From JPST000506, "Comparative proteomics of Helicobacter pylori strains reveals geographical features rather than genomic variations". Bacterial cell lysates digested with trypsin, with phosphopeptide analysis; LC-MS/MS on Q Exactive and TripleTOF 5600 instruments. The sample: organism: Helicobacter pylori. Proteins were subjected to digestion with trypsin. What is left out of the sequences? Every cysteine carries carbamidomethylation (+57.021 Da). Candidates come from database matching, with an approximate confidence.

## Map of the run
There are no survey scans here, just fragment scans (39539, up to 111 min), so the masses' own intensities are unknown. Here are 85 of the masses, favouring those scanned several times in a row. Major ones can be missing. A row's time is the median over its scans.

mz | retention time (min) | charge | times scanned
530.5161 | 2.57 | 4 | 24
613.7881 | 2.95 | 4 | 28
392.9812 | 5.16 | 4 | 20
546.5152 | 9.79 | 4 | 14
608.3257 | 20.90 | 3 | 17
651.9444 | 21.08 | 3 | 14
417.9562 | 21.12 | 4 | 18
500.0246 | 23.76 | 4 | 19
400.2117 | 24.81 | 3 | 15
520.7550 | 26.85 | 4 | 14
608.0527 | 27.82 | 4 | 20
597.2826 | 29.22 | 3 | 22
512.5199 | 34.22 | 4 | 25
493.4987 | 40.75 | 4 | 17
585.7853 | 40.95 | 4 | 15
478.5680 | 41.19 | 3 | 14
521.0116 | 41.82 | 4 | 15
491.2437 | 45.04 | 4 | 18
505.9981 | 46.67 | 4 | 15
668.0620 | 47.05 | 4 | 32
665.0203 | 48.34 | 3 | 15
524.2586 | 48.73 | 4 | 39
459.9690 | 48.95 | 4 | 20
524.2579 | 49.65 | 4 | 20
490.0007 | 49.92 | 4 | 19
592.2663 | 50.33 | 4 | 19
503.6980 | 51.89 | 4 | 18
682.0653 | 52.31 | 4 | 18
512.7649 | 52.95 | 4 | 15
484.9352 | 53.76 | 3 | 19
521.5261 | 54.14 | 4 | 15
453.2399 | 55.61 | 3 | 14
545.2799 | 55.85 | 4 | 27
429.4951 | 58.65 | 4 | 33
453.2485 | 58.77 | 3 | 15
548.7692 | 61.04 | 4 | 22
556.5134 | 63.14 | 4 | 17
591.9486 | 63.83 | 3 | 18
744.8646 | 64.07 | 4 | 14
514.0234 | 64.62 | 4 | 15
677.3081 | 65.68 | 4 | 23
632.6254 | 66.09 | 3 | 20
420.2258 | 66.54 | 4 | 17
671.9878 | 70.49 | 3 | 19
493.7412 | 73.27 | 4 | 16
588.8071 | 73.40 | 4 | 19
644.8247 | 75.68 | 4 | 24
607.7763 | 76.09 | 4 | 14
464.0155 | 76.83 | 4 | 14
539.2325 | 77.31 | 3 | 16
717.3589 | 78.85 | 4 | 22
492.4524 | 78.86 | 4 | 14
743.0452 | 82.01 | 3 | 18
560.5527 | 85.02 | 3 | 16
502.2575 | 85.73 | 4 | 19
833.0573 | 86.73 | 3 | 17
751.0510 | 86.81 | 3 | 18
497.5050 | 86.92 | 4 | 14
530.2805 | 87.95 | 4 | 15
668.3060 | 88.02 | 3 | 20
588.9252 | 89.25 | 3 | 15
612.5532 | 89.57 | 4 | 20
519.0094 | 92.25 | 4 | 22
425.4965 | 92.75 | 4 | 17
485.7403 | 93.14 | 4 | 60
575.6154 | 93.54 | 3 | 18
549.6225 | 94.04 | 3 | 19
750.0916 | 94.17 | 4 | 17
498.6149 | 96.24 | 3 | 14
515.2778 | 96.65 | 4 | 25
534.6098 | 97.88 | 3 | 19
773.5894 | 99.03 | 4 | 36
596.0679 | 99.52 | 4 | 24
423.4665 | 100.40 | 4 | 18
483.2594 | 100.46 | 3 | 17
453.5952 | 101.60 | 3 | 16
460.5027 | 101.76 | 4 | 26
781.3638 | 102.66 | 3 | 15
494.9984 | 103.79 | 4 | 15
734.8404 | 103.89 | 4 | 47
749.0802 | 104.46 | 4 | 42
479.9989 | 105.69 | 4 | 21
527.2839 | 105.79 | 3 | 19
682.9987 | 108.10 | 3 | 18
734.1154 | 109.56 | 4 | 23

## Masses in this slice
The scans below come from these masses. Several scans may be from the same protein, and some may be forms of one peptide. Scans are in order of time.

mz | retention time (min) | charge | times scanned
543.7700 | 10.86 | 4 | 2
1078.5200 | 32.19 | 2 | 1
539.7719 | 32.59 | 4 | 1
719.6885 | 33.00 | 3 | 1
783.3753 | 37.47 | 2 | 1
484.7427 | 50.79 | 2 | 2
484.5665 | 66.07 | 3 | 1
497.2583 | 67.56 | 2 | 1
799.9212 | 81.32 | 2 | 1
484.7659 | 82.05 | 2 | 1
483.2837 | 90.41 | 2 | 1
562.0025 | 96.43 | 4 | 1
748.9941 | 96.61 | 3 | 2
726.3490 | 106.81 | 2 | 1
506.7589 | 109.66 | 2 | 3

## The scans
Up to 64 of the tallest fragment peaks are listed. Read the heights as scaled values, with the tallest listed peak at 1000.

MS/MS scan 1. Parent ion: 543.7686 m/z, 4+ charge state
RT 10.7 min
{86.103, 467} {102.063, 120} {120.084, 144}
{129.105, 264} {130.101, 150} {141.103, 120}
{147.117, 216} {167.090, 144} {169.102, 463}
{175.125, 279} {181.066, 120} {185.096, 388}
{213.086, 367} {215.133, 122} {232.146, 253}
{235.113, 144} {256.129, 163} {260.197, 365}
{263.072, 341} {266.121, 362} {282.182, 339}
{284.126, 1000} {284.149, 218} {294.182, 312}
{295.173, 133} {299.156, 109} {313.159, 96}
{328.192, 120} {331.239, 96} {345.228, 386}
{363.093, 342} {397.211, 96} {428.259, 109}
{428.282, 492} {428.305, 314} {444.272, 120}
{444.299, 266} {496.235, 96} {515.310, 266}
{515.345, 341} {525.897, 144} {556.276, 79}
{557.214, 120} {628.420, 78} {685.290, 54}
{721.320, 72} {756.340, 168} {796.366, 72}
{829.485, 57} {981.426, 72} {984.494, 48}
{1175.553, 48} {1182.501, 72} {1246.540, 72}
Ranking:
1) DM[+15.9949]VEKPSQEDAPSNLAVIGR - 0.90
What each peak is:
{86.103, 467}[?] {102.063, 120}[?] {120.084, 144}[?]
{129.105, 264}[?] {130.101, 150}[?] {141.103, 120}[?]
{147.117, 216}[?] {167.090, 144}[?] {169.102, 463}[?]
{175.125, 279}[y1] {181.066, 120}[?] {185.096, 388}[?]
{213.086, 367}[?] {215.133, 122}[?] {232.146, 253}[y2]
{235.113, 144}[?] {256.129, 163}[?] {260.197, 365}[?]
{263.072, 341}[b2] {266.121, 362}[?] {282.182, 339}[?]
{284.126, 1000}[?] {284.149, 218}[?] {294.182, 312}[?]
{295.173, 133}[?] {299.156, 109}[?] {313.159, 96}[?]
{328.192, 120}[?] {331.239, 96}[?] {345.228, 386}[y3]
{363.093, 342}[?] {397.211, 96}[?] {428.259, 109}[?]
{428.282, 492}[?] {428.305, 314}[?] {444.272, 120}[?]
{444.299, 266}[y4] {496.235, 96}[?] {515.310, 266}[?]
{515.345, 341}[?] {525.897, 144}[?] {556.276, 79}[?]
{557.214, 120}[?] {628.420, 78}[y6] {685.290, 54}[?]
{721.320, 72}[?] {756.340, 168}[?] {796.366, 72}[?]
{829.485, 57}[?] {981.426, 72}[?] {984.494, 48}[?]
{1175.553, 48}[?] {1182.501, 72}[?] {1246.540, 72}[b11]

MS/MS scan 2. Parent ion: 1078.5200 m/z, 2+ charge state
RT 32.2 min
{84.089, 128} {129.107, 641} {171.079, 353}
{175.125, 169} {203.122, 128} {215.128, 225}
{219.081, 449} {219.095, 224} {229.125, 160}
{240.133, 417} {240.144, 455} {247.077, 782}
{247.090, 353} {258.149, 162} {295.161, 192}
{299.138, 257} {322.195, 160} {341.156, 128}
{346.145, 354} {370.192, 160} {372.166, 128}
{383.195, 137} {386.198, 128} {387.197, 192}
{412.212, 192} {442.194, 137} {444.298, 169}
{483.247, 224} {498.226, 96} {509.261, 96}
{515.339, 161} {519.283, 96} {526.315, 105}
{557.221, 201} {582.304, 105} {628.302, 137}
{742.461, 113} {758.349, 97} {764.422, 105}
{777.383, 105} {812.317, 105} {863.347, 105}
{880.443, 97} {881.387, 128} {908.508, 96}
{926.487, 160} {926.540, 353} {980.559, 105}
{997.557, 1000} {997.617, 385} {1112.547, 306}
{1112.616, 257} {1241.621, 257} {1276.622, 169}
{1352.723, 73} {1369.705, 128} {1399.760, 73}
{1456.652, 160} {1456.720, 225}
Ranking:
1) DMVEKPSQEDAPSNLAVIGR - 0.99
What each peak is:
{84.089, 128}[?] {129.107, 641}[?] {171.079, 353}[?]
{175.125, 169}[y1] {203.122, 128}[?] {215.128, 225}[?]
{219.081, 449}[a2] {219.095, 224}[?] {229.125, 160}[?]
{240.133, 417}[?] {240.144, 455}[?] {247.077, 782}[b2]
{247.090, 353}[?] {258.149, 162}[?] {295.161, 192}[?]
{299.138, 257}[internal PSN] {322.195, 160}[?] {341.156, 128}[?]
{346.145, 354}[b3] {370.192, 160}[?] {372.166, 128}[?]
{383.195, 137}[?] {386.198, 128}[?] {387.197, 192}[?]
{412.212, 192}[?] {442.194, 137}[internal PSQE] {444.298, 169}[y4]
{483.247, 224}[?] {498.226, 96}[?] {509.261, 96}[?]
{515.339, 161}[y5] {519.283, 96}[?] {526.315, 105}[?]
{557.221, 201}[internal PSQED] {582.304, 105}[?] {628.302, 137}[?]
{742.461, 113}[y7] {758.349, 97}[?] {764.422, 105}[?]
{777.383, 105}[y15++] {812.317, 105}[?] {863.347, 105}[?]
{880.443, 97}[?] {881.387, 128}[?] {908.508, 96}[y9-H2O]
{926.487, 160}[?] {926.540, 353}[y9] {980.559, 105}[y10-NH3]
{997.557, 1000}[y10] {997.617, 385}[?] {1112.547, 306}[?]
{1112.616, 257}[y11] {1241.621, 257}[y12] {1276.622, 169}[?]
{1352.723, 73}[y13-NH3] {1369.705, 128}[y13] {1399.760, 73}[?]
{1456.652, 160}[?] {1456.720, 225}[y14]

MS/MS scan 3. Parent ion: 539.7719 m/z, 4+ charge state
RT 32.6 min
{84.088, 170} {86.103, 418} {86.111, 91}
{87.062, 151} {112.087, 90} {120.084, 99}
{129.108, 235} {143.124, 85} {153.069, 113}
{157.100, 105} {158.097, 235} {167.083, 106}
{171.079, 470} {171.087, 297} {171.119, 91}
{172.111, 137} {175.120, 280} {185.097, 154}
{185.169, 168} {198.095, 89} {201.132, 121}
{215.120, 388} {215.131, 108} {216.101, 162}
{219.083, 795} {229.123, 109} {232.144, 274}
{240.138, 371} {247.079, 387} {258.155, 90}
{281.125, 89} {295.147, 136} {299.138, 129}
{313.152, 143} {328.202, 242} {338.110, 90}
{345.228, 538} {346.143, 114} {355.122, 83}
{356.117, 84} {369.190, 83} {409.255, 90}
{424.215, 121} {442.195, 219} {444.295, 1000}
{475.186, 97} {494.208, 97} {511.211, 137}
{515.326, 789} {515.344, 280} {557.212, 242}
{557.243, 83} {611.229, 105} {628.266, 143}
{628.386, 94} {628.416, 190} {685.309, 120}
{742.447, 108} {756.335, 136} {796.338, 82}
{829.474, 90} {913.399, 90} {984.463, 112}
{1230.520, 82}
Same neutral mass as scan 2, at another charge and at about the same time. Shared peaks include that scan's b2, b3, y1, y4, y5 and y7.
Ranking:
1) DMVEKPSQEDAPSNLAVIGR - 0.99
What each peak is:
{84.088, 170}[?] {86.103, 418}[?] {86.111, 91}[?]
{87.062, 151}[?] {112.087, 90}[immonium R-NH3] {120.084, 99}[?]
{129.108, 235}[?] {143.124, 85}[?] {153.069, 113}[?]
{157.100, 105}[?] {158.097, 235}[y1-NH3] {167.083, 106}[?]
{171.079, 470}[?] {171.087, 297}[?] {171.119, 91}[?]
{172.111, 137}[?] {175.120, 280}[y1] {185.097, 154}[?]
{185.169, 168}[?] {198.095, 89}[?] {201.132, 121}[?]
{215.120, 388}[y2-NH3] {215.131, 108}[?] {216.101, 162}[internal SQ]
{219.083, 795}[a2] {229.123, 109}[internal VE] {232.144, 274}[y2]
{240.138, 371}[?] {247.079, 387}[b2] {258.155, 90}[?]
{281.125, 89}[internal PSN-H2O] {295.147, 136}[?] {299.138, 129}[internal PSN]
{313.152, 143}[internal PSQ] {328.202, 242}[y3-NH3] {338.110, 90}[?]
{345.228, 538}[y3] {346.143, 114}[b3] {355.122, 83}[?]
{356.117, 84}[?] {369.190, 83}[?] {409.255, 90}[?]
{424.215, 121}[?] {442.195, 219}[internal PSQE] {444.295, 1000}[y4]
{475.186, 97}[b4] {494.208, 97}[?] {511.211, 137}[?]
{515.326, 789}[y5] {515.344, 280}[?] {557.212, 242}[?]
{557.243, 83}[?] {611.229, 105}[?] {628.266, 143}[internal PSQEDA]
{628.386, 94}[?] {628.416, 190}[y6] {685.309, 120}[?]
{742.447, 108}[y7] {756.335, 136}[b14-NH3++] {796.338, 82}[?]
{829.474, 90}[y8] {913.399, 90}[?] {984.463, 112}[?]
{1230.520, 82}[b11]

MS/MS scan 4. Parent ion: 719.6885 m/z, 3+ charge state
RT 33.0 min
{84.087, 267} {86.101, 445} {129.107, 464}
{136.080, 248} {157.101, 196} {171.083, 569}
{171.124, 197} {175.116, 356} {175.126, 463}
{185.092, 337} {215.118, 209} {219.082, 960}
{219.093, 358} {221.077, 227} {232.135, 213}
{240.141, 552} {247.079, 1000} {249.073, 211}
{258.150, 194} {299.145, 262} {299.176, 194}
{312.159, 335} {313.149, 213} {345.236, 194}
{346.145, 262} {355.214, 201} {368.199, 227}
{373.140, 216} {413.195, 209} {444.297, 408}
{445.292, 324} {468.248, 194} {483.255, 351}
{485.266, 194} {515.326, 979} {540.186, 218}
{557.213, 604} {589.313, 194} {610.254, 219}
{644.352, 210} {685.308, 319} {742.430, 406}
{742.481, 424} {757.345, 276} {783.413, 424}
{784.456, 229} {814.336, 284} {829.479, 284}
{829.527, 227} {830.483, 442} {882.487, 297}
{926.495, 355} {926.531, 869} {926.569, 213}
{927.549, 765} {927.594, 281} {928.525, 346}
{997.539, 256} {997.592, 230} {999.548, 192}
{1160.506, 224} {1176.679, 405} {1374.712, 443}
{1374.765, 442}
Ranking:
1) DMVEKPSQEDAPSNLAVIGR as its M+1 isotope - 0.50
2) DMVEKPSQ[+0.9840]EDAPSNLAVIGR - 0.30
What each peak is for the first candidate:
{84.087, 267}[?] {86.101, 445}[?] {129.107, 464}[?]
{136.080, 248}[?] {157.101, 196}[?] {171.083, 569}[?]
{171.124, 197}[?] {175.116, 356}[y1] {175.126, 463}[?]
{185.092, 337}[?] {215.118, 209}[y2-NH3] {219.082, 960}[a2]
{219.093, 358}[?] {221.077, 227}[?] {232.135, 213}[y2]
{240.141, 552}[?] {247.079, 1000}[b2] {249.073, 211}[?]
{258.150, 194}[?] {299.145, 262}[?] {299.176, 194}[internal NLA]
{312.159, 335}[?] {313.149, 213}[internal PSQ] {345.236, 194}[y3]
{346.145, 262}[b3] {355.214, 201}[?] {368.199, 227}[?]
{373.140, 216}[internal QED] {413.195, 209}[?] {444.297, 408}[y4]
{445.292, 324}[?] {468.248, 194}[?] {483.255, 351}[internal PSNLA]
{485.266, 194}[?] {515.326, 979}[y5] {540.186, 218}[?]
{557.213, 604}[?] {589.313, 194}[?] {610.254, 219}[?]
{644.352, 210}[?] {685.308, 319}[?] {742.430, 406}[?]
{742.481, 424}[y7] {757.345, 276}[?] {783.413, 424}[?]
{784.456, 229}[?] {814.336, 284}[?] {829.479, 284}[y8]
{829.527, 227}[?] {830.483, 442}[y8 isotope] {882.487, 297}[?]
{926.495, 355}[?] {926.531, 869}[y9] {926.569, 213}[?]
{927.549, 765}[y9 isotope] {927.594, 281}[?] {928.525, 346}[?]
{997.539, 256}[?] {997.592, 230}[y10] {999.548, 192}[?]
{1160.506, 224}[?] {1176.679, 405}[?] {1374.712, 443}[?]
{1374.765, 442}[?]

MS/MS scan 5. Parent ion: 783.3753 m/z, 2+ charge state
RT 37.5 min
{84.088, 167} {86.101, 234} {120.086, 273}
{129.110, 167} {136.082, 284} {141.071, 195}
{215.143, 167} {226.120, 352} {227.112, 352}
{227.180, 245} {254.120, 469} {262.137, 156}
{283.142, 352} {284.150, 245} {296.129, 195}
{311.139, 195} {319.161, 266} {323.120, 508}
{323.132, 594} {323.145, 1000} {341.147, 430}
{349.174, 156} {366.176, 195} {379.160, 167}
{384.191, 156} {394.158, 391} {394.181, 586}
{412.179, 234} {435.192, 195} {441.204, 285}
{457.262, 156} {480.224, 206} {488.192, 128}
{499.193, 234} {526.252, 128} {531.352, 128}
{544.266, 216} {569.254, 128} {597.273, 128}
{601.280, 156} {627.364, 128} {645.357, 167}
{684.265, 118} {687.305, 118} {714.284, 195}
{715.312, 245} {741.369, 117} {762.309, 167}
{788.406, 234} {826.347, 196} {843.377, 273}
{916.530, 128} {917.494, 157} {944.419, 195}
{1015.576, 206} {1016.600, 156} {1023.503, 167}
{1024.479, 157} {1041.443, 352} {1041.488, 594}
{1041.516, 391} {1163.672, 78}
Ranking:
1) [-17.0265]-QAASAIPTQNGSFYK - 0.99
What each peak is:
{84.088, 167}[?] {86.101, 234}[?] {120.086, 273}[?]
{129.110, 167}[?] {136.082, 284}[?] {141.071, 195}[?]
{215.143, 167}[?] {226.120, 352}[a3] {227.112, 352}[?]
{227.180, 245}[?] {254.120, 469}[b3] {262.137, 156}[?]
{283.142, 352}[?] {284.150, 245}[?] {296.129, 195}[?]
{311.139, 195}[?] {319.161, 266}[?] {323.120, 508}[?]
{323.132, 594}[b4-H2O] {323.145, 1000}[?] {341.147, 430}[b4]
{349.174, 156}[?] {366.176, 195}[?] {379.160, 167}[?]
{384.191, 156}[?] {394.158, 391}[?] {394.181, 586}[b5-H2O]
{412.179, 234}[b5] {435.192, 195}[?] {441.204, 285}[internal PTQN]
{457.262, 156}[y3] {480.224, 206}[?] {488.192, 128}[?]
{499.193, 234}[?] {526.252, 128}[y4-H2O] {531.352, 128}[?]
{544.266, 216}[y4] {569.254, 128}[y10-NH3++] {597.273, 128}[?]
{601.280, 156}[y5] {627.364, 128}[?] {645.357, 167}[?]
{684.265, 118}[?] {687.305, 118}[?] {714.284, 195}[?]
{715.312, 245}[y6] {741.369, 117}[?] {762.309, 167}[?]
{788.406, 234}[?] {826.347, 196}[y7-NH3] {843.377, 273}[y7]
{916.530, 128}[?] {917.494, 157}[?] {944.419, 195}[y8]
{1015.576, 206}[?] {1016.600, 156}[?] {1023.503, 167}[y9-H2O]
{1024.479, 157}[y9-NH3] {1041.443, 352}[?] {1041.488, 594}[y9]
{1041.516, 391}[?] {1163.672, 78}[?]

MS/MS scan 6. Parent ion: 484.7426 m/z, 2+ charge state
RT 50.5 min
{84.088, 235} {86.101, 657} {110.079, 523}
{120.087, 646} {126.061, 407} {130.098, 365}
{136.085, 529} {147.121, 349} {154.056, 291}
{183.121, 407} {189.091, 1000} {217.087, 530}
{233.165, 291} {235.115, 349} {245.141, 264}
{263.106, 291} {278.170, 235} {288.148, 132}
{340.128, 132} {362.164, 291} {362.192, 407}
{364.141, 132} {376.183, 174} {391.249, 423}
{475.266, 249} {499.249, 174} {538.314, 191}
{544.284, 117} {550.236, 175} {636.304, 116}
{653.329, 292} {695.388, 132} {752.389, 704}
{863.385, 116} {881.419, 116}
Ranking:
1) SEVDFLMK - 0.99
What each peak is:
{84.088, 235}[?] {86.101, 657}[?] {110.079, 523}[?]
{120.087, 646}[?] {126.061, 407}[?] {130.098, 365}[?]
{136.085, 529}[?] {147.121, 349}[?] {154.056, 291}[?]
{183.121, 407}[?] {189.091, 1000}[a2] {217.087, 530}[b2]
{233.165, 291}[?] {235.115, 349}[?] {245.141, 264}[?]
{263.106, 291}[?] {278.170, 235}[?] {288.148, 132}[a3]
{340.128, 132}[?] {362.164, 291}[?] {362.192, 407}[?]
{364.141, 132}[?] {376.183, 174}[internal DFL] {391.249, 423}[y3]
{475.266, 249}[?] {499.249, 174}[?] {538.314, 191}[y4]
{544.284, 117}[?] {550.236, 175}[?] {636.304, 116}[y5-NH3]
{653.329, 292}[y5] {695.388, 132}[?] {752.389, 704}[y6]
{863.385, 116}[?] {881.419, 116}[y7]

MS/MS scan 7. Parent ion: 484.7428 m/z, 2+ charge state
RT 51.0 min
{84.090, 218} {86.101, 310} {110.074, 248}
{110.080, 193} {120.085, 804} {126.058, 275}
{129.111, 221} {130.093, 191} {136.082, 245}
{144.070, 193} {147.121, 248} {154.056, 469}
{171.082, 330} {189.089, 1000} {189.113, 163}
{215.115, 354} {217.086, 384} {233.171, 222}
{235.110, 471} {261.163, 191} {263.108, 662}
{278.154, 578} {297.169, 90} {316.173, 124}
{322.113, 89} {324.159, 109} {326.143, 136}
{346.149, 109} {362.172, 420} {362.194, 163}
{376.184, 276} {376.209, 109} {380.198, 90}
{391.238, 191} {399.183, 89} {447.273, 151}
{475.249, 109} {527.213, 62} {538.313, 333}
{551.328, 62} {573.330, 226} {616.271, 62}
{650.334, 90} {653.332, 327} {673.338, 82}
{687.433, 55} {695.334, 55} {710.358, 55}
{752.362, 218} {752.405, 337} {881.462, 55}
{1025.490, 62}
Same precursor as scan 6. Shared peaks include scan 6's b2, y3, y4, y5 and y6.
Ranking:
1) SEVDFLMK - 0.99
What each peak is:
{84.090, 218}[?] {86.101, 310}[?] {110.074, 248}[?]
{110.080, 193}[?] {120.085, 804}[?] {126.058, 275}[?]
{129.111, 221}[?] {130.093, 191}[?] {136.082, 245}[?]
{144.070, 193}[?] {147.121, 248}[?] {154.056, 469}[?]
{171.082, 330}[?] {189.089, 1000}[a2] {189.113, 163}[?]
{215.115, 354}[?] {217.086, 384}[b2] {233.171, 222}[?]
{235.110, 471}[?] {261.163, 191}[?] {263.108, 662}[?]
{278.154, 578}[y2] {297.169, 90}[?] {316.173, 124}[?]
{322.113, 89}[?] {324.159, 109}[?] {326.143, 136}[?]
{346.149, 109}[?] {362.172, 420}[internal VDF] {362.194, 163}[?]
{376.184, 276}[internal DFL] {376.209, 109}[?] {380.198, 90}[?]
{391.238, 191}[y3] {399.183, 89}[?] {447.273, 151}[?]
{475.249, 109}[?] {527.213, 62}[?] {538.313, 333}[y4]
{551.328, 62}[?] {573.330, 226}[?] {616.271, 62}[?]
{650.334, 90}[?] {653.332, 327}[y5] {673.338, 82}[b6-H2O]
{687.433, 55}[?] {695.334, 55}[?] {710.358, 55}[?]
{752.362, 218}[?] {752.405, 337}[y6] {881.462, 55}[y7]
{1025.490, 62}[?]

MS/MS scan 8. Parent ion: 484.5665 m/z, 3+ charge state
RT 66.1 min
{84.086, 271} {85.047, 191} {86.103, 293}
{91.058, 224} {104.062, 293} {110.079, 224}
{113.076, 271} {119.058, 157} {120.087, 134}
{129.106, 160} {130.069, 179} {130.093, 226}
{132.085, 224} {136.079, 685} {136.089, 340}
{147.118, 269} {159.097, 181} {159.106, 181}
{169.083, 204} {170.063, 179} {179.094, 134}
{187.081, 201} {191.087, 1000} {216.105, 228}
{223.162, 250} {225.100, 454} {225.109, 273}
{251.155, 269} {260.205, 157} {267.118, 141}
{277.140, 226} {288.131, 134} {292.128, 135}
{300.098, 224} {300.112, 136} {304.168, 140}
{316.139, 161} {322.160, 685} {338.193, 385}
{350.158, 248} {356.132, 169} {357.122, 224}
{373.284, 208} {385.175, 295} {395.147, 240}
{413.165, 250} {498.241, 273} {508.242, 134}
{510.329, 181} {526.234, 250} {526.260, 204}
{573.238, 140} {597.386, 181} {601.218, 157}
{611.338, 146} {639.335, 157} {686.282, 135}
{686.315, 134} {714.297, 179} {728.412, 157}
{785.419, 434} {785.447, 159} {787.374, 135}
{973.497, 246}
Ranking:
1) YWEGMGMSHIIK - 0.99
What each peak is:
{84.086, 271}[?] {85.047, 191}[?] {86.103, 293}[?]
{91.058, 224}[?] {104.062, 293}[?] {110.079, 224}[?]
{113.076, 271}[?] {119.058, 157}[?] {120.087, 134}[?]
{129.106, 160}[y1-H2O] {130.069, 179}[?] {130.093, 226}[y1-NH3]
{132.085, 224}[?] {136.079, 685}[a1] {136.089, 340}[?]
{147.118, 269}[y1] {159.097, 181}[immonium W] {159.106, 181}[?]
{169.083, 204}[?] {170.063, 179}[?] {179.094, 134}[?]
{187.081, 201}[?] {191.087, 1000}[?] {216.105, 228}[?]
{223.162, 250}[?] {225.100, 454}[?] {225.109, 273}[?]
{251.155, 269}[?] {260.205, 157}[y2] {267.118, 141}[?]
{277.140, 226}[?] {288.131, 134}[?] {292.128, 135}[?]
{300.098, 224}[?] {300.112, 136}[?] {304.168, 140}[?]
{316.139, 161}[?] {322.160, 685}[a2] {338.193, 385}[internal SHI]
{350.158, 248}[b2] {356.132, 169}[?] {357.122, 224}[?]
{373.284, 208}[y3] {385.175, 295}[?] {395.147, 240}[?]
{413.165, 250}[internal GMSH] {498.241, 273}[?] {508.242, 134}[?]
{510.329, 181}[y4] {526.234, 250}[?] {526.260, 204}[?]
{573.238, 140}[?] {597.386, 181}[y5] {601.218, 157}[?]
{611.338, 146}[?] {639.335, 157}[?] {686.282, 135}[?]
{686.315, 134}[?] {714.297, 179}[?] {728.412, 157}[y6]
{785.419, 434}[?] {785.447, 159}[y7] {787.374, 135}[?]
{973.497, 246}[y9]

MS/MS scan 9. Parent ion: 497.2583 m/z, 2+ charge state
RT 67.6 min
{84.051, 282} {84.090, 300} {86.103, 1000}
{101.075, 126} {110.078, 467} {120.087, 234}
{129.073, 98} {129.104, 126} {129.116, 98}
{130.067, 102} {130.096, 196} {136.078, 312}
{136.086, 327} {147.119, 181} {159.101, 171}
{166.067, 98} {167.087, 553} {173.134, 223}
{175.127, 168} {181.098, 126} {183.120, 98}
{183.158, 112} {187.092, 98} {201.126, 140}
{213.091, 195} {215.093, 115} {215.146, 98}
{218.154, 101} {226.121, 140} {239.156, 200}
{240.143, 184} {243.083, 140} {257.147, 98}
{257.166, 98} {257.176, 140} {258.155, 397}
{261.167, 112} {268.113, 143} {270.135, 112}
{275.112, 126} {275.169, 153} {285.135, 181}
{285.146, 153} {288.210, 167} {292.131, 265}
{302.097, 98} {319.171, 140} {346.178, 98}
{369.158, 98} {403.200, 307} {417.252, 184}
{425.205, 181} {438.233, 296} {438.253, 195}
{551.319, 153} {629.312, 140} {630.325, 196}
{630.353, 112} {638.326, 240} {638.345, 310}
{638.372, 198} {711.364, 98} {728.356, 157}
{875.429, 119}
Ranking:
1) [-17.0265]-QMISLYQK - 0.99
What each peak is:
{84.051, 282}[?] {84.090, 300}[?] {86.103, 1000}[?]
{101.075, 126}[?] {110.078, 467}[?] {120.087, 234}[?]
{129.073, 98}[?] {129.104, 126}[y1-H2O] {129.116, 98}[?]
{130.067, 102}[?] {130.096, 196}[?] {136.078, 312}[immonium Y]
{136.086, 327}[?] {147.119, 181}[?] {159.101, 171}[?]
{166.067, 98}[?] {167.087, 553}[?] {173.134, 223}[?]
{175.127, 168}[?] {181.098, 126}[?] {183.120, 98}[?]
{183.158, 112}[?] {187.092, 98}[?] {201.126, 140}[?]
{213.091, 195}[?] {215.093, 115}[?] {215.146, 98}[?]
{218.154, 101}[?] {226.121, 140}[?] {239.156, 200}[?]
{240.143, 184}[?] {243.083, 140}[b2] {257.147, 98}[?]
{257.166, 98}[?] {257.176, 140}[?] {258.155, 397}[?]
{261.167, 112}[?] {268.113, 143}[?] {270.135, 112}[?]
{275.112, 126}[?] {275.169, 153}[y2] {285.135, 181}[?]
{285.146, 153}[?] {288.210, 167}[?] {292.131, 265}[?]
{302.097, 98}[?] {319.171, 140}[?] {346.178, 98}[?]
{369.158, 98}[?] {403.200, 307}[?] {417.252, 184}[?]
{425.205, 181}[?] {438.233, 296}[y3] {438.253, 195}[?]
{551.319, 153}[y4] {629.312, 140}[?] {630.325, 196}[?]
{630.353, 112}[?] {638.326, 240}[?] {638.345, 310}[y5]
{638.372, 198}[?] {711.364, 98}[?] {728.356, 157}[?]
{875.429, 119}[?]

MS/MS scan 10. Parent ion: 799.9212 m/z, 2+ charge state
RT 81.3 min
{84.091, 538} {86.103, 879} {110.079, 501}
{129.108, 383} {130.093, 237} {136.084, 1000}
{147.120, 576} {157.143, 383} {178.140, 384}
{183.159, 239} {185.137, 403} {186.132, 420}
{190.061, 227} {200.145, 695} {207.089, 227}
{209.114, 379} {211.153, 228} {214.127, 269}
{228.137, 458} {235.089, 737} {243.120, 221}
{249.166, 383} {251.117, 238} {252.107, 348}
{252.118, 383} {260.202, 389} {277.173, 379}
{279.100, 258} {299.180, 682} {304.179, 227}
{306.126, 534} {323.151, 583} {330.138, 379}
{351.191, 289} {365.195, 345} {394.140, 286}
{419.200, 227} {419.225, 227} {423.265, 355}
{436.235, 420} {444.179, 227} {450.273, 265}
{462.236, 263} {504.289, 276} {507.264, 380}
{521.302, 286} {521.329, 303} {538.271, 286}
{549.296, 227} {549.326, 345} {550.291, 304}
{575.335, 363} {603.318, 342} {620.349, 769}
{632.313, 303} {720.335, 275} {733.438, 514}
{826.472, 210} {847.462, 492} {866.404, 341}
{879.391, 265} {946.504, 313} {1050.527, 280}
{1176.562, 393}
Ranking:
1) LAINHAINVDDYIK - 0.99
What each peak is:
{84.091, 538}[?] {86.103, 879}[?] {110.079, 501}[?]
{129.108, 383}[?] {130.093, 237}[?] {136.084, 1000}[?]
{147.120, 576}[?] {157.143, 383}[?] {178.140, 384}[?]
{183.159, 239}[?] {185.137, 403}[?] {186.132, 420}[?]
{190.061, 227}[?] {200.145, 695}[?] {207.089, 227}[?]
{209.114, 379}[?] {211.153, 228}[?] {214.127, 269}[?]
{228.137, 458}[?] {235.089, 737}[?] {243.120, 221}[?]
{249.166, 383}[?] {251.117, 238}[?] {252.107, 348}[?]
{252.118, 383}[?] {260.202, 389}[y2] {277.173, 379}[?]
{279.100, 258}[?] {299.180, 682}[?] {304.179, 227}[?]
{306.126, 534}[?] {323.151, 583}[?] {330.138, 379}[?]
{351.191, 289}[?] {365.195, 345}[?] {394.140, 286}[?]
{419.200, 227}[?] {419.225, 227}[?] {423.265, 355}[y3]
{436.235, 420}[?] {444.179, 227}[?] {450.273, 265}[?]
{462.236, 263}[?] {504.289, 276}[?] {507.264, 380}[?]
{521.302, 286}[?] {521.329, 303}[?] {538.271, 286}[y4]
{549.296, 227}[?] {549.326, 345}[b5] {550.291, 304}[?]
{575.335, 363}[?] {603.318, 342}[b6-NH3] {620.349, 769}[b6]
{632.313, 303}[?] {720.335, 275}[?] {733.438, 514}[b7]
{826.472, 210}[?] {847.462, 492}[b8] {866.404, 341}[y7]
{879.391, 265}[?] {946.504, 313}[b9] {1050.527, 280}[y9]
{1176.562, 393}[b11]

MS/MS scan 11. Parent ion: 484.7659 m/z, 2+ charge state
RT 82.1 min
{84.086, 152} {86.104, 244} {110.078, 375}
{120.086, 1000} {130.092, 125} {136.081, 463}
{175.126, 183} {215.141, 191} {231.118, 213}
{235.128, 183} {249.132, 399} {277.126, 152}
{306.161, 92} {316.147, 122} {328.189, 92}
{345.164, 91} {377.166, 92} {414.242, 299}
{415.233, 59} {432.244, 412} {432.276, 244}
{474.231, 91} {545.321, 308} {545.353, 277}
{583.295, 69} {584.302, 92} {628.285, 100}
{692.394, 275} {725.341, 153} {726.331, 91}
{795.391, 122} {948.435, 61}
Ranking:
1) EFFISGLR - 0.50
2) EFFISGIR - 0.50
What each peak is for the first candidate:
{84.086, 152}[?] {86.104, 244}[?] {110.078, 375}[?]
{120.086, 1000}[immonium F] {130.092, 125}[?] {136.081, 463}[?]
{175.126, 183}[y1] {215.141, 191}[?] {231.118, 213}[?]
{235.128, 183}[?] {249.132, 399}[a2] {277.126, 152}[b2]
{306.161, 92}[?] {316.147, 122}[?] {328.189, 92}[y3-NH3]
{345.164, 91}[?] {377.166, 92}[?] {414.242, 299}[y4-H2O]
{415.233, 59}[y4-NH3] {432.244, 412}[y4] {432.276, 244}[?]
{474.231, 91}[?] {545.321, 308}[?] {545.353, 277}[y5]
{583.295, 69}[?] {584.302, 92}[?] {628.285, 100}[?]
{692.394, 275}[y6] {725.341, 153}[?] {726.331, 91}[?]
{795.391, 122}[?] {948.435, 61}[?]

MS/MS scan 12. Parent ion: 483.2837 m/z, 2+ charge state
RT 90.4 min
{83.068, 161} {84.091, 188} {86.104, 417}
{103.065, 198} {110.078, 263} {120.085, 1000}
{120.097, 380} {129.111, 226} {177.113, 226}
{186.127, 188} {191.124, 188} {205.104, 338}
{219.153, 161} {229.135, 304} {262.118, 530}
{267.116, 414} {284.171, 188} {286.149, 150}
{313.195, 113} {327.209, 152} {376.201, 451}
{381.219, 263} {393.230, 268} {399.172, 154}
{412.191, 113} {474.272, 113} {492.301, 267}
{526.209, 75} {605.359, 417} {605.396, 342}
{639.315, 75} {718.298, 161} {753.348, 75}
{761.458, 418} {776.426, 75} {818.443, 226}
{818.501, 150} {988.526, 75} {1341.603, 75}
Ranking:
1) FGGVLVFAR - 0.99
What each peak is:
{83.068, 161}[?] {84.091, 188}[?] {86.104, 417}[?]
{103.065, 198}[?] {110.078, 263}[?] {120.085, 1000}[a1]
{120.097, 380}[?] {129.111, 226}[?] {177.113, 226}[?]
{186.127, 188}[?] {191.124, 188}[?] {205.104, 338}[b2]
{219.153, 161}[?] {229.135, 304}[y2-NH3] {262.118, 530}[b3]
{267.116, 414}[?] {284.171, 188}[?] {286.149, 150}[?]
{313.195, 113}[?] {327.209, 152}[internal GGVL] {376.201, 451}[y3-NH3]
{381.219, 263}[?] {393.230, 268}[y3] {399.172, 154}[?]
{412.191, 113}[?] {474.272, 113}[b5] {492.301, 267}[y4]
{526.209, 75}[?] {605.359, 417}[y5] {605.396, 342}[?]
{639.315, 75}[?] {718.298, 161}[?] {753.348, 75}[?]
{761.458, 418}[y7] {776.426, 75}[?] {818.443, 226}[?]
{818.501, 150}[y8] {988.526, 75}[?] {1341.603, 75}[?]

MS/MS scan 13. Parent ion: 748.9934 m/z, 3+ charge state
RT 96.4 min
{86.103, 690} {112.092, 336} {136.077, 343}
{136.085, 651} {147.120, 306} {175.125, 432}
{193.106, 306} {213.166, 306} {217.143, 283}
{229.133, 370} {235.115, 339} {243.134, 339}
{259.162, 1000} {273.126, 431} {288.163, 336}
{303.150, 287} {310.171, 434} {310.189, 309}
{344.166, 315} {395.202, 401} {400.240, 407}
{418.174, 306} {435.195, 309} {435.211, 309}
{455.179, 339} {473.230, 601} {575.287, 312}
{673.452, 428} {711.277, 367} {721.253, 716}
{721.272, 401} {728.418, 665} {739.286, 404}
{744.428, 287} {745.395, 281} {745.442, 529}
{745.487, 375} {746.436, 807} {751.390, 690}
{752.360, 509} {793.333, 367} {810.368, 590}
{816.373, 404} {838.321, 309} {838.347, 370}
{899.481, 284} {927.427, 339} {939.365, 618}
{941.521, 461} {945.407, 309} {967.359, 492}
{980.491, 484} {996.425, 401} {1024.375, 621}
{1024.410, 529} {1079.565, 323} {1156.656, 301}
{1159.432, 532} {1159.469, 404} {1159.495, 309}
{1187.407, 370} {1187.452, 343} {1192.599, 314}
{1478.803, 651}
Ranking:
1) RYDCGSVEGYIEASNAYYK - 0.99
What each peak is:
{86.103, 690}[?] {112.092, 336}[?] {136.077, 343}[immonium Y]
{136.085, 651}[?] {147.120, 306}[?] {175.125, 432}[?]
{193.106, 306}[?] {213.166, 306}[?] {217.143, 283}[?]
{229.133, 370}[?] {235.115, 339}[?] {243.134, 339}[?]
{259.162, 1000}[?] {273.126, 431}[?] {288.163, 336}[?]
{303.150, 287}[b2-NH3] {310.171, 434}[y2] {310.189, 309}[?]
{344.166, 315}[?] {395.202, 401}[?] {400.240, 407}[?]
{418.174, 306}[b3-NH3] {435.195, 309}[b3] {435.211, 309}[?]
{455.179, 339}[?] {473.230, 601}[y3] {575.287, 312}[?]
{673.452, 428}[?] {711.277, 367}[a6] {721.253, 716}[?]
{721.272, 401}[b6-H2O] {728.418, 665}[?] {739.286, 404}[b6]
{744.428, 287}[?] {745.395, 281}[?] {745.442, 529}[?]
{745.487, 375}[?] {746.436, 807}[?] {751.390, 690}[?]
{752.360, 509}[?] {793.333, 367}[?] {810.368, 590}[?]
{816.373, 404}[y7] {838.321, 309}[?] {838.347, 370}[b7]
{899.481, 284}[?] {927.427, 339}[y8-H2O] {939.365, 618}[?]
{941.521, 461}[?] {945.407, 309}[y8] {967.359, 492}[b8]
{980.491, 484}[?] {996.425, 401}[?] {1024.375, 621}[?]
{1024.410, 529}[b9] {1079.565, 323}[?] {1156.656, 301}[?]
{1159.432, 532}[?] {1159.469, 404}[a10] {1159.495, 309}[?]
{1187.407, 370}[?] {1187.452, 343}[b10] {1192.599, 314}[?]
{1478.803, 651}[?]

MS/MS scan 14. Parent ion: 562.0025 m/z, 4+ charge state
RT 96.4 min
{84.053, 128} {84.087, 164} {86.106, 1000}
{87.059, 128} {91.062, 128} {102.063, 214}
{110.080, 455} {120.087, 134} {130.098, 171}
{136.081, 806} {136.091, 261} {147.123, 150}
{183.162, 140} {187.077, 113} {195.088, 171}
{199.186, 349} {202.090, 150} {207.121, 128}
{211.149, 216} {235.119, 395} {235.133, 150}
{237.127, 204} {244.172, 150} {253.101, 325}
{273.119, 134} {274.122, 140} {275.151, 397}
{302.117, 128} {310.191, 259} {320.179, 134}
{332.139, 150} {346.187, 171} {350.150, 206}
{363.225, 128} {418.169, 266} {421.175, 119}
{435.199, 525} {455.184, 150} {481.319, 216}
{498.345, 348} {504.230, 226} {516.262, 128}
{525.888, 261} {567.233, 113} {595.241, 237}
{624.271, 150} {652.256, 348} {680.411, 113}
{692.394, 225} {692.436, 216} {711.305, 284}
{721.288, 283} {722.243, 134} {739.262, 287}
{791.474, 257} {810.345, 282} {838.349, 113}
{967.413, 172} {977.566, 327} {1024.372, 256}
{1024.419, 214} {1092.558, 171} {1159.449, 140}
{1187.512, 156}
The same neutral mass as scan 13, in a different charge state and at about the same time. The peaks in common include scan 13's b3, b7 and b9.
Ranking:
1) RYDCGSVEGYIEASNAYYK - 0.99
What each peak is:
{84.053, 128}[?] {84.087, 164}[?] {86.106, 1000}[?]
{87.059, 128}[immonium N] {91.062, 128}[?] {102.063, 214}[?]
{110.080, 455}[?] {120.087, 134}[?] {130.098, 171}[?]
{136.081, 806}[?] {136.091, 261}[?] {147.123, 150}[?]
{183.162, 140}[?] {187.077, 113}[?] {195.088, 171}[?]
{199.186, 349}[?] {202.090, 150}[?] {207.121, 128}[?]
{211.149, 216}[?] {235.119, 395}[?] {235.133, 150}[?]
{237.127, 204}[y3++] {244.172, 150}[?] {253.101, 325}[?]
{273.119, 134}[internal ASN] {274.122, 140}[?] {275.151, 397}[?]
{302.117, 128}[?] {310.191, 259}[y2] {320.179, 134}[b2]
{332.139, 150}[?] {346.187, 171}[?] {350.150, 206}[?]
{363.225, 128}[?] {418.169, 266}[b3-NH3] {421.175, 119}[?]
{435.199, 525}[b3] {455.184, 150}[?] {481.319, 216}[?]
{498.345, 348}[?] {504.230, 226}[?] {516.262, 128}[?]
{525.888, 261}[?] {567.233, 113}[a4] {595.241, 237}[b4]
{624.271, 150}[a5] {652.256, 348}[b5] {680.411, 113}[?]
{692.394, 225}[?] {692.436, 216}[?] {711.305, 284}[a6]
{721.288, 283}[b6-H2O] {722.243, 134}[b6-NH3] {739.262, 287}[b6]
{791.474, 257}[?] {810.345, 282}[?] {838.349, 113}[b7]
{967.413, 172}[b8] {977.566, 327}[?] {1024.372, 256}[?]
{1024.419, 214}[b9] {1092.558, 171}[?] {1159.449, 140}[?]
{1187.512, 156}[b10]

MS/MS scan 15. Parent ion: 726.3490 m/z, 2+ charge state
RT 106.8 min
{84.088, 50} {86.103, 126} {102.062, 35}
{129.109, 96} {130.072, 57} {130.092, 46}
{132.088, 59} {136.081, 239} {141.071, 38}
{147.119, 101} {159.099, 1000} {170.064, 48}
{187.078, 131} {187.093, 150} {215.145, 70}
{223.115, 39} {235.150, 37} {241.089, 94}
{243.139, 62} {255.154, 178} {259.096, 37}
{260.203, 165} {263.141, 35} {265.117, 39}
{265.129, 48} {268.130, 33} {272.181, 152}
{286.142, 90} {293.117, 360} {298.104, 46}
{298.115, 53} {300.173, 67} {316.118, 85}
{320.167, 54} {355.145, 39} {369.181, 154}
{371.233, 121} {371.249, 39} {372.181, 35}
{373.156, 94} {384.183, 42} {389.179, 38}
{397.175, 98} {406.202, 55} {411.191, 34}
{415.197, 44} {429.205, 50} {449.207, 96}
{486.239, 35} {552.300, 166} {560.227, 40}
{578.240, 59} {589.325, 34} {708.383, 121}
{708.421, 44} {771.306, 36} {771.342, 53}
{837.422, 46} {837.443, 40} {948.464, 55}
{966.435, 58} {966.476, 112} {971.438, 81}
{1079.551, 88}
Ranking:
1) GEWLEEGVYEIK - 0.99
What each peak is:
{84.088, 50}[?] {86.103, 126}[?] {102.062, 35}[?]
{129.109, 96}[?] {130.072, 57}[?] {130.092, 46}[y1-NH3]
{132.088, 59}[?] {136.081, 239}[?] {141.071, 38}[?]
{147.119, 101}[y1] {159.099, 1000}[?] {170.064, 48}[?]
{187.078, 131}[b2] {187.093, 150}[?] {215.145, 70}[?]
{223.115, 39}[?] {235.150, 37}[?] {241.089, 94}[?]
{243.139, 62}[?] {255.154, 178}[?] {259.096, 37}[?]
{260.203, 165}[y2] {263.141, 35}[?] {265.117, 39}[?]
{265.129, 48}[?] {268.130, 33}[?] {272.181, 152}[?]
{286.142, 90}[?] {293.117, 360}[?] {298.104, 46}[?]
{298.115, 53}[?] {300.173, 67}[?] {316.118, 85}[?]
{320.167, 54}[?] {355.145, 39}[b3-H2O] {369.181, 154}[?]
{371.233, 121}[y3-H2O] {371.249, 39}[?] {372.181, 35}[?]
{373.156, 94}[b3] {384.183, 42}[?] {389.179, 38}[?]
{397.175, 98}[?] {406.202, 55}[?] {411.191, 34}[?]
{415.197, 44}[?] {429.205, 50}[?] {449.207, 96}[?]
{486.239, 35}[b4] {552.300, 166}[y4] {560.227, 40}[?]
{578.240, 59}[?] {589.325, 34}[?] {708.383, 121}[y6]
{708.421, 44}[?] {771.306, 36}[?] {771.342, 53}[?]
{837.422, 46}[?] {837.443, 40}[y7] {948.464, 55}[y8-H2O]
{966.435, 58}[?] {966.476, 112}[y8] {971.438, 81}[?]
{1079.551, 88}[y9]

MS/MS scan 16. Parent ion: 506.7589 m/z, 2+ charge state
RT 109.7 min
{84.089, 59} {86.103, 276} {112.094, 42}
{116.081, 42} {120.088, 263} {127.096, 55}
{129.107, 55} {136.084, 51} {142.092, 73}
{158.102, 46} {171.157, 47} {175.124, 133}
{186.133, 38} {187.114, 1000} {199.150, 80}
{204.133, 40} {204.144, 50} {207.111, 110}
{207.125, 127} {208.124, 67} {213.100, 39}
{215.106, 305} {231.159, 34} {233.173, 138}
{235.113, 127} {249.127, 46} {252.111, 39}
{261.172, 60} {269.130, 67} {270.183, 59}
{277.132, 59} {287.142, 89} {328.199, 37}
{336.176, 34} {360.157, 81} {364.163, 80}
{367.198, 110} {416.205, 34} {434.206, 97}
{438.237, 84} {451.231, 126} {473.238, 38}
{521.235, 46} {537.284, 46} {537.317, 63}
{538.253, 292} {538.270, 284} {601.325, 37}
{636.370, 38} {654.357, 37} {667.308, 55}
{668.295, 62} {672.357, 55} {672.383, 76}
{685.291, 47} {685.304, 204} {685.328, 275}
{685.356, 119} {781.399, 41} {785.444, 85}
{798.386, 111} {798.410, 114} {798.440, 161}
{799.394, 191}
Ranking:
1) DVLFSFER - 0.99
What each peak is:
{84.089, 59}[?] {86.103, 276}[?] {112.094, 42}[?]
{116.081, 42}[?] {120.088, 263}[?] {127.096, 55}[?]
{129.107, 55}[?] {136.084, 51}[?] {142.092, 73}[?]
{158.102, 46}[?] {171.157, 47}[?] {175.124, 133}[y1]
{186.133, 38}[?] {187.114, 1000}[a2] {199.150, 80}[?]
{204.133, 40}[?] {204.144, 50}[?] {207.111, 110}[?]
{207.125, 127}[?] {208.124, 67}[?] {213.100, 39}[?]
{215.106, 305}[b2] {231.159, 34}[?] {233.173, 138}[?]
{235.113, 127}[?] {249.127, 46}[?] {252.111, 39}[?]
{261.172, 60}[?] {269.130, 67}[?] {270.183, 59}[?]
{277.132, 59}[?] {287.142, 89}[y2-NH3] {328.199, 37}[b3]
{336.176, 34}[?] {360.157, 81}[?] {364.163, 80}[?]
{367.198, 110}[?] {416.205, 34}[?] {434.206, 97}[y3-NH3]
{438.237, 84}[?] {451.231, 126}[y3] {473.238, 38}[?]
{521.235, 46}[y4-NH3] {537.284, 46}[?] {537.317, 63}[?]
{538.253, 292}[?] {538.270, 284}[y4] {601.325, 37}[?]
{636.370, 38}[?] {654.357, 37}[?] {667.308, 55}[y5-H2O]
{668.295, 62}[y5-NH3] {672.357, 55}[?] {672.383, 76}[?]
{685.291, 47}[?] {685.304, 204}[?] {685.328, 275}[y5]
{685.356, 119}[?] {781.399, 41}[y6-NH3] {785.444, 85}[?]
{798.386, 111}[?] {798.410, 114}[y6] {798.440, 161}[?]
{799.394, 191}[?]

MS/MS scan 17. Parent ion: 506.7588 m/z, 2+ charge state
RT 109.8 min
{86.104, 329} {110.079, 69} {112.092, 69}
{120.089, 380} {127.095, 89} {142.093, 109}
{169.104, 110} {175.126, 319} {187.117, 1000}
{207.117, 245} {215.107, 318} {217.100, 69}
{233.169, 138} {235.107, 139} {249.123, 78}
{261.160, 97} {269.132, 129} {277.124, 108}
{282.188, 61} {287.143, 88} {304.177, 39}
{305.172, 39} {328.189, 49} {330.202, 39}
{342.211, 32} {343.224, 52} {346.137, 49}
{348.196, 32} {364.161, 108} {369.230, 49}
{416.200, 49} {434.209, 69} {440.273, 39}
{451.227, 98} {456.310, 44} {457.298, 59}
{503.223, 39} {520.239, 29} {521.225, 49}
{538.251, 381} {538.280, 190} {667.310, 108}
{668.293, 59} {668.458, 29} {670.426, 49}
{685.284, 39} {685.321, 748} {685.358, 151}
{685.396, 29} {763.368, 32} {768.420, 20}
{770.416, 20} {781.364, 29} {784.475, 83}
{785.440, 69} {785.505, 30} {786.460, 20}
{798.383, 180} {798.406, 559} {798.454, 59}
Same precursor as scan 16 and at about the same time. The peaks in common include scan 16's b2, y3, y5 and y6.
Ranking:
1) DVLFSFER - 0.99
What each peak is:
{86.104, 329}[?] {110.079, 69}[?] {112.092, 69}[?]
{120.089, 380}[?] {127.095, 89}[?] {142.093, 109}[?]
{169.104, 110}[?] {175.126, 319}[?] {187.117, 1000}[?]
{207.117, 245}[?] {215.107, 318}[b2] {217.100, 69}[?]
{233.169, 138}[?] {235.107, 139}[?] {249.123, 78}[?]
{261.160, 97}[?] {269.132, 129}[?] {277.124, 108}[?]
{282.188, 61}[?] {287.143, 88}[y2-NH3] {304.177, 39}[?]
{305.172, 39}[?] {328.189, 49}[b3] {330.202, 39}[?]
{342.211, 32}[?] {343.224, 52}[?] {346.137, 49}[?]
{348.196, 32}[?] {364.161, 108}[?] {369.230, 49}[?]
{416.200, 49}[?] {434.209, 69}[y3-NH3] {440.273, 39}[?]
{451.227, 98}[y3] {456.310, 44}[?] {457.298, 59}[?]
{503.223, 39}[?] {520.239, 29}[y4-H2O] {521.225, 49}[y4-NH3]
{538.251, 381}[y4] {538.280, 190}[?] {667.310, 108}[y5-H2O]
{668.293, 59}[y5-NH3] {668.458, 29}[?] {670.426, 49}[?]
{685.284, 39}[?] {685.321, 748}[y5] {685.358, 151}[?]
{685.396, 29}[?] {763.368, 32}[?] {768.420, 20}[?]
{770.416, 20}[?] {781.364, 29}[y6-NH3] {784.475, 83}[?]
{785.440, 69}[?] {785.505, 30}[?] {786.460, 20}[?]
{798.383, 180}[?] {798.406, 559}[y6] {798.454, 59}[?]

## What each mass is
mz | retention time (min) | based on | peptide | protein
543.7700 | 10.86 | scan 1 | DM[+15.9949]VEKPSQEDAPSNLAVIGR | galU
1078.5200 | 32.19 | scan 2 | DMVEKPSQEDAPSNLAVIGR | galU
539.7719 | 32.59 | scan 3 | DMVEKPSQEDAPSNLAVIGR | galU
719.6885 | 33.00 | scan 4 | DMVEKPSQEDAPSNLAVIGR as its M+1 isotope (uncertain) | galU, if the peptide is right
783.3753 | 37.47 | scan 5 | [-17.0265]-QAASAIPTQNGSFYK | ABC transporter substrate-binding protein (A0ABD7CB08)
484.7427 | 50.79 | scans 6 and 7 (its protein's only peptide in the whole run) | SEVDFLMK | uppS (rests on one peptide)
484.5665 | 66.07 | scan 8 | YWEGMGMSHIIK | ABC transporter substrate-binding protein (A0ABD7CB08)
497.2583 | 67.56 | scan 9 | [-17.0265]-QMISLYQK | galU
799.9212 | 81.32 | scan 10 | LAINHAINVDDYIK | ABC transporter substrate-binding protein (A0ABD7CB08)
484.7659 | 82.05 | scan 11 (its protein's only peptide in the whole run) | EFFISGLR (I or L uncertain) | pgsA (rests on one peptide)
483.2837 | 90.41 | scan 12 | FGGVLVFAR | ABC transporter substrate-binding protein (A0ABD7CB08)
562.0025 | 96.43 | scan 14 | RYDCGSVEGYIEASNAYYK | galU
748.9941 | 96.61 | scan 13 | RYDCGSVEGYIEASNAYYK | galU
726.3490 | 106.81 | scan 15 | GEWLEEGVYEIK | galU
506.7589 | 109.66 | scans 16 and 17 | DVLFSFER | ABC transporter substrate-binding protein (A0ABD7CB08)

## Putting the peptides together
- Scans 1, 2, 3, 9, 13, 14 and 15: 4 peptides of UTP--glucose-1-phosphate uridylyltransferase (galU, A0A0K9MLR4). These scans cover residues 144-151, 175-206 and 252-270 of its 273 residues. Scan 4 may belong here too.
- Scans 5, 8, 10, 12, 16 and 17: 5 peptides of ABC transporter substrate-binding protein (HGK51_01530, A0ABD7CB08). These scans cover residues 45-53, 134-141, 159-170, 328-341 and 462-476 of its 549 residues.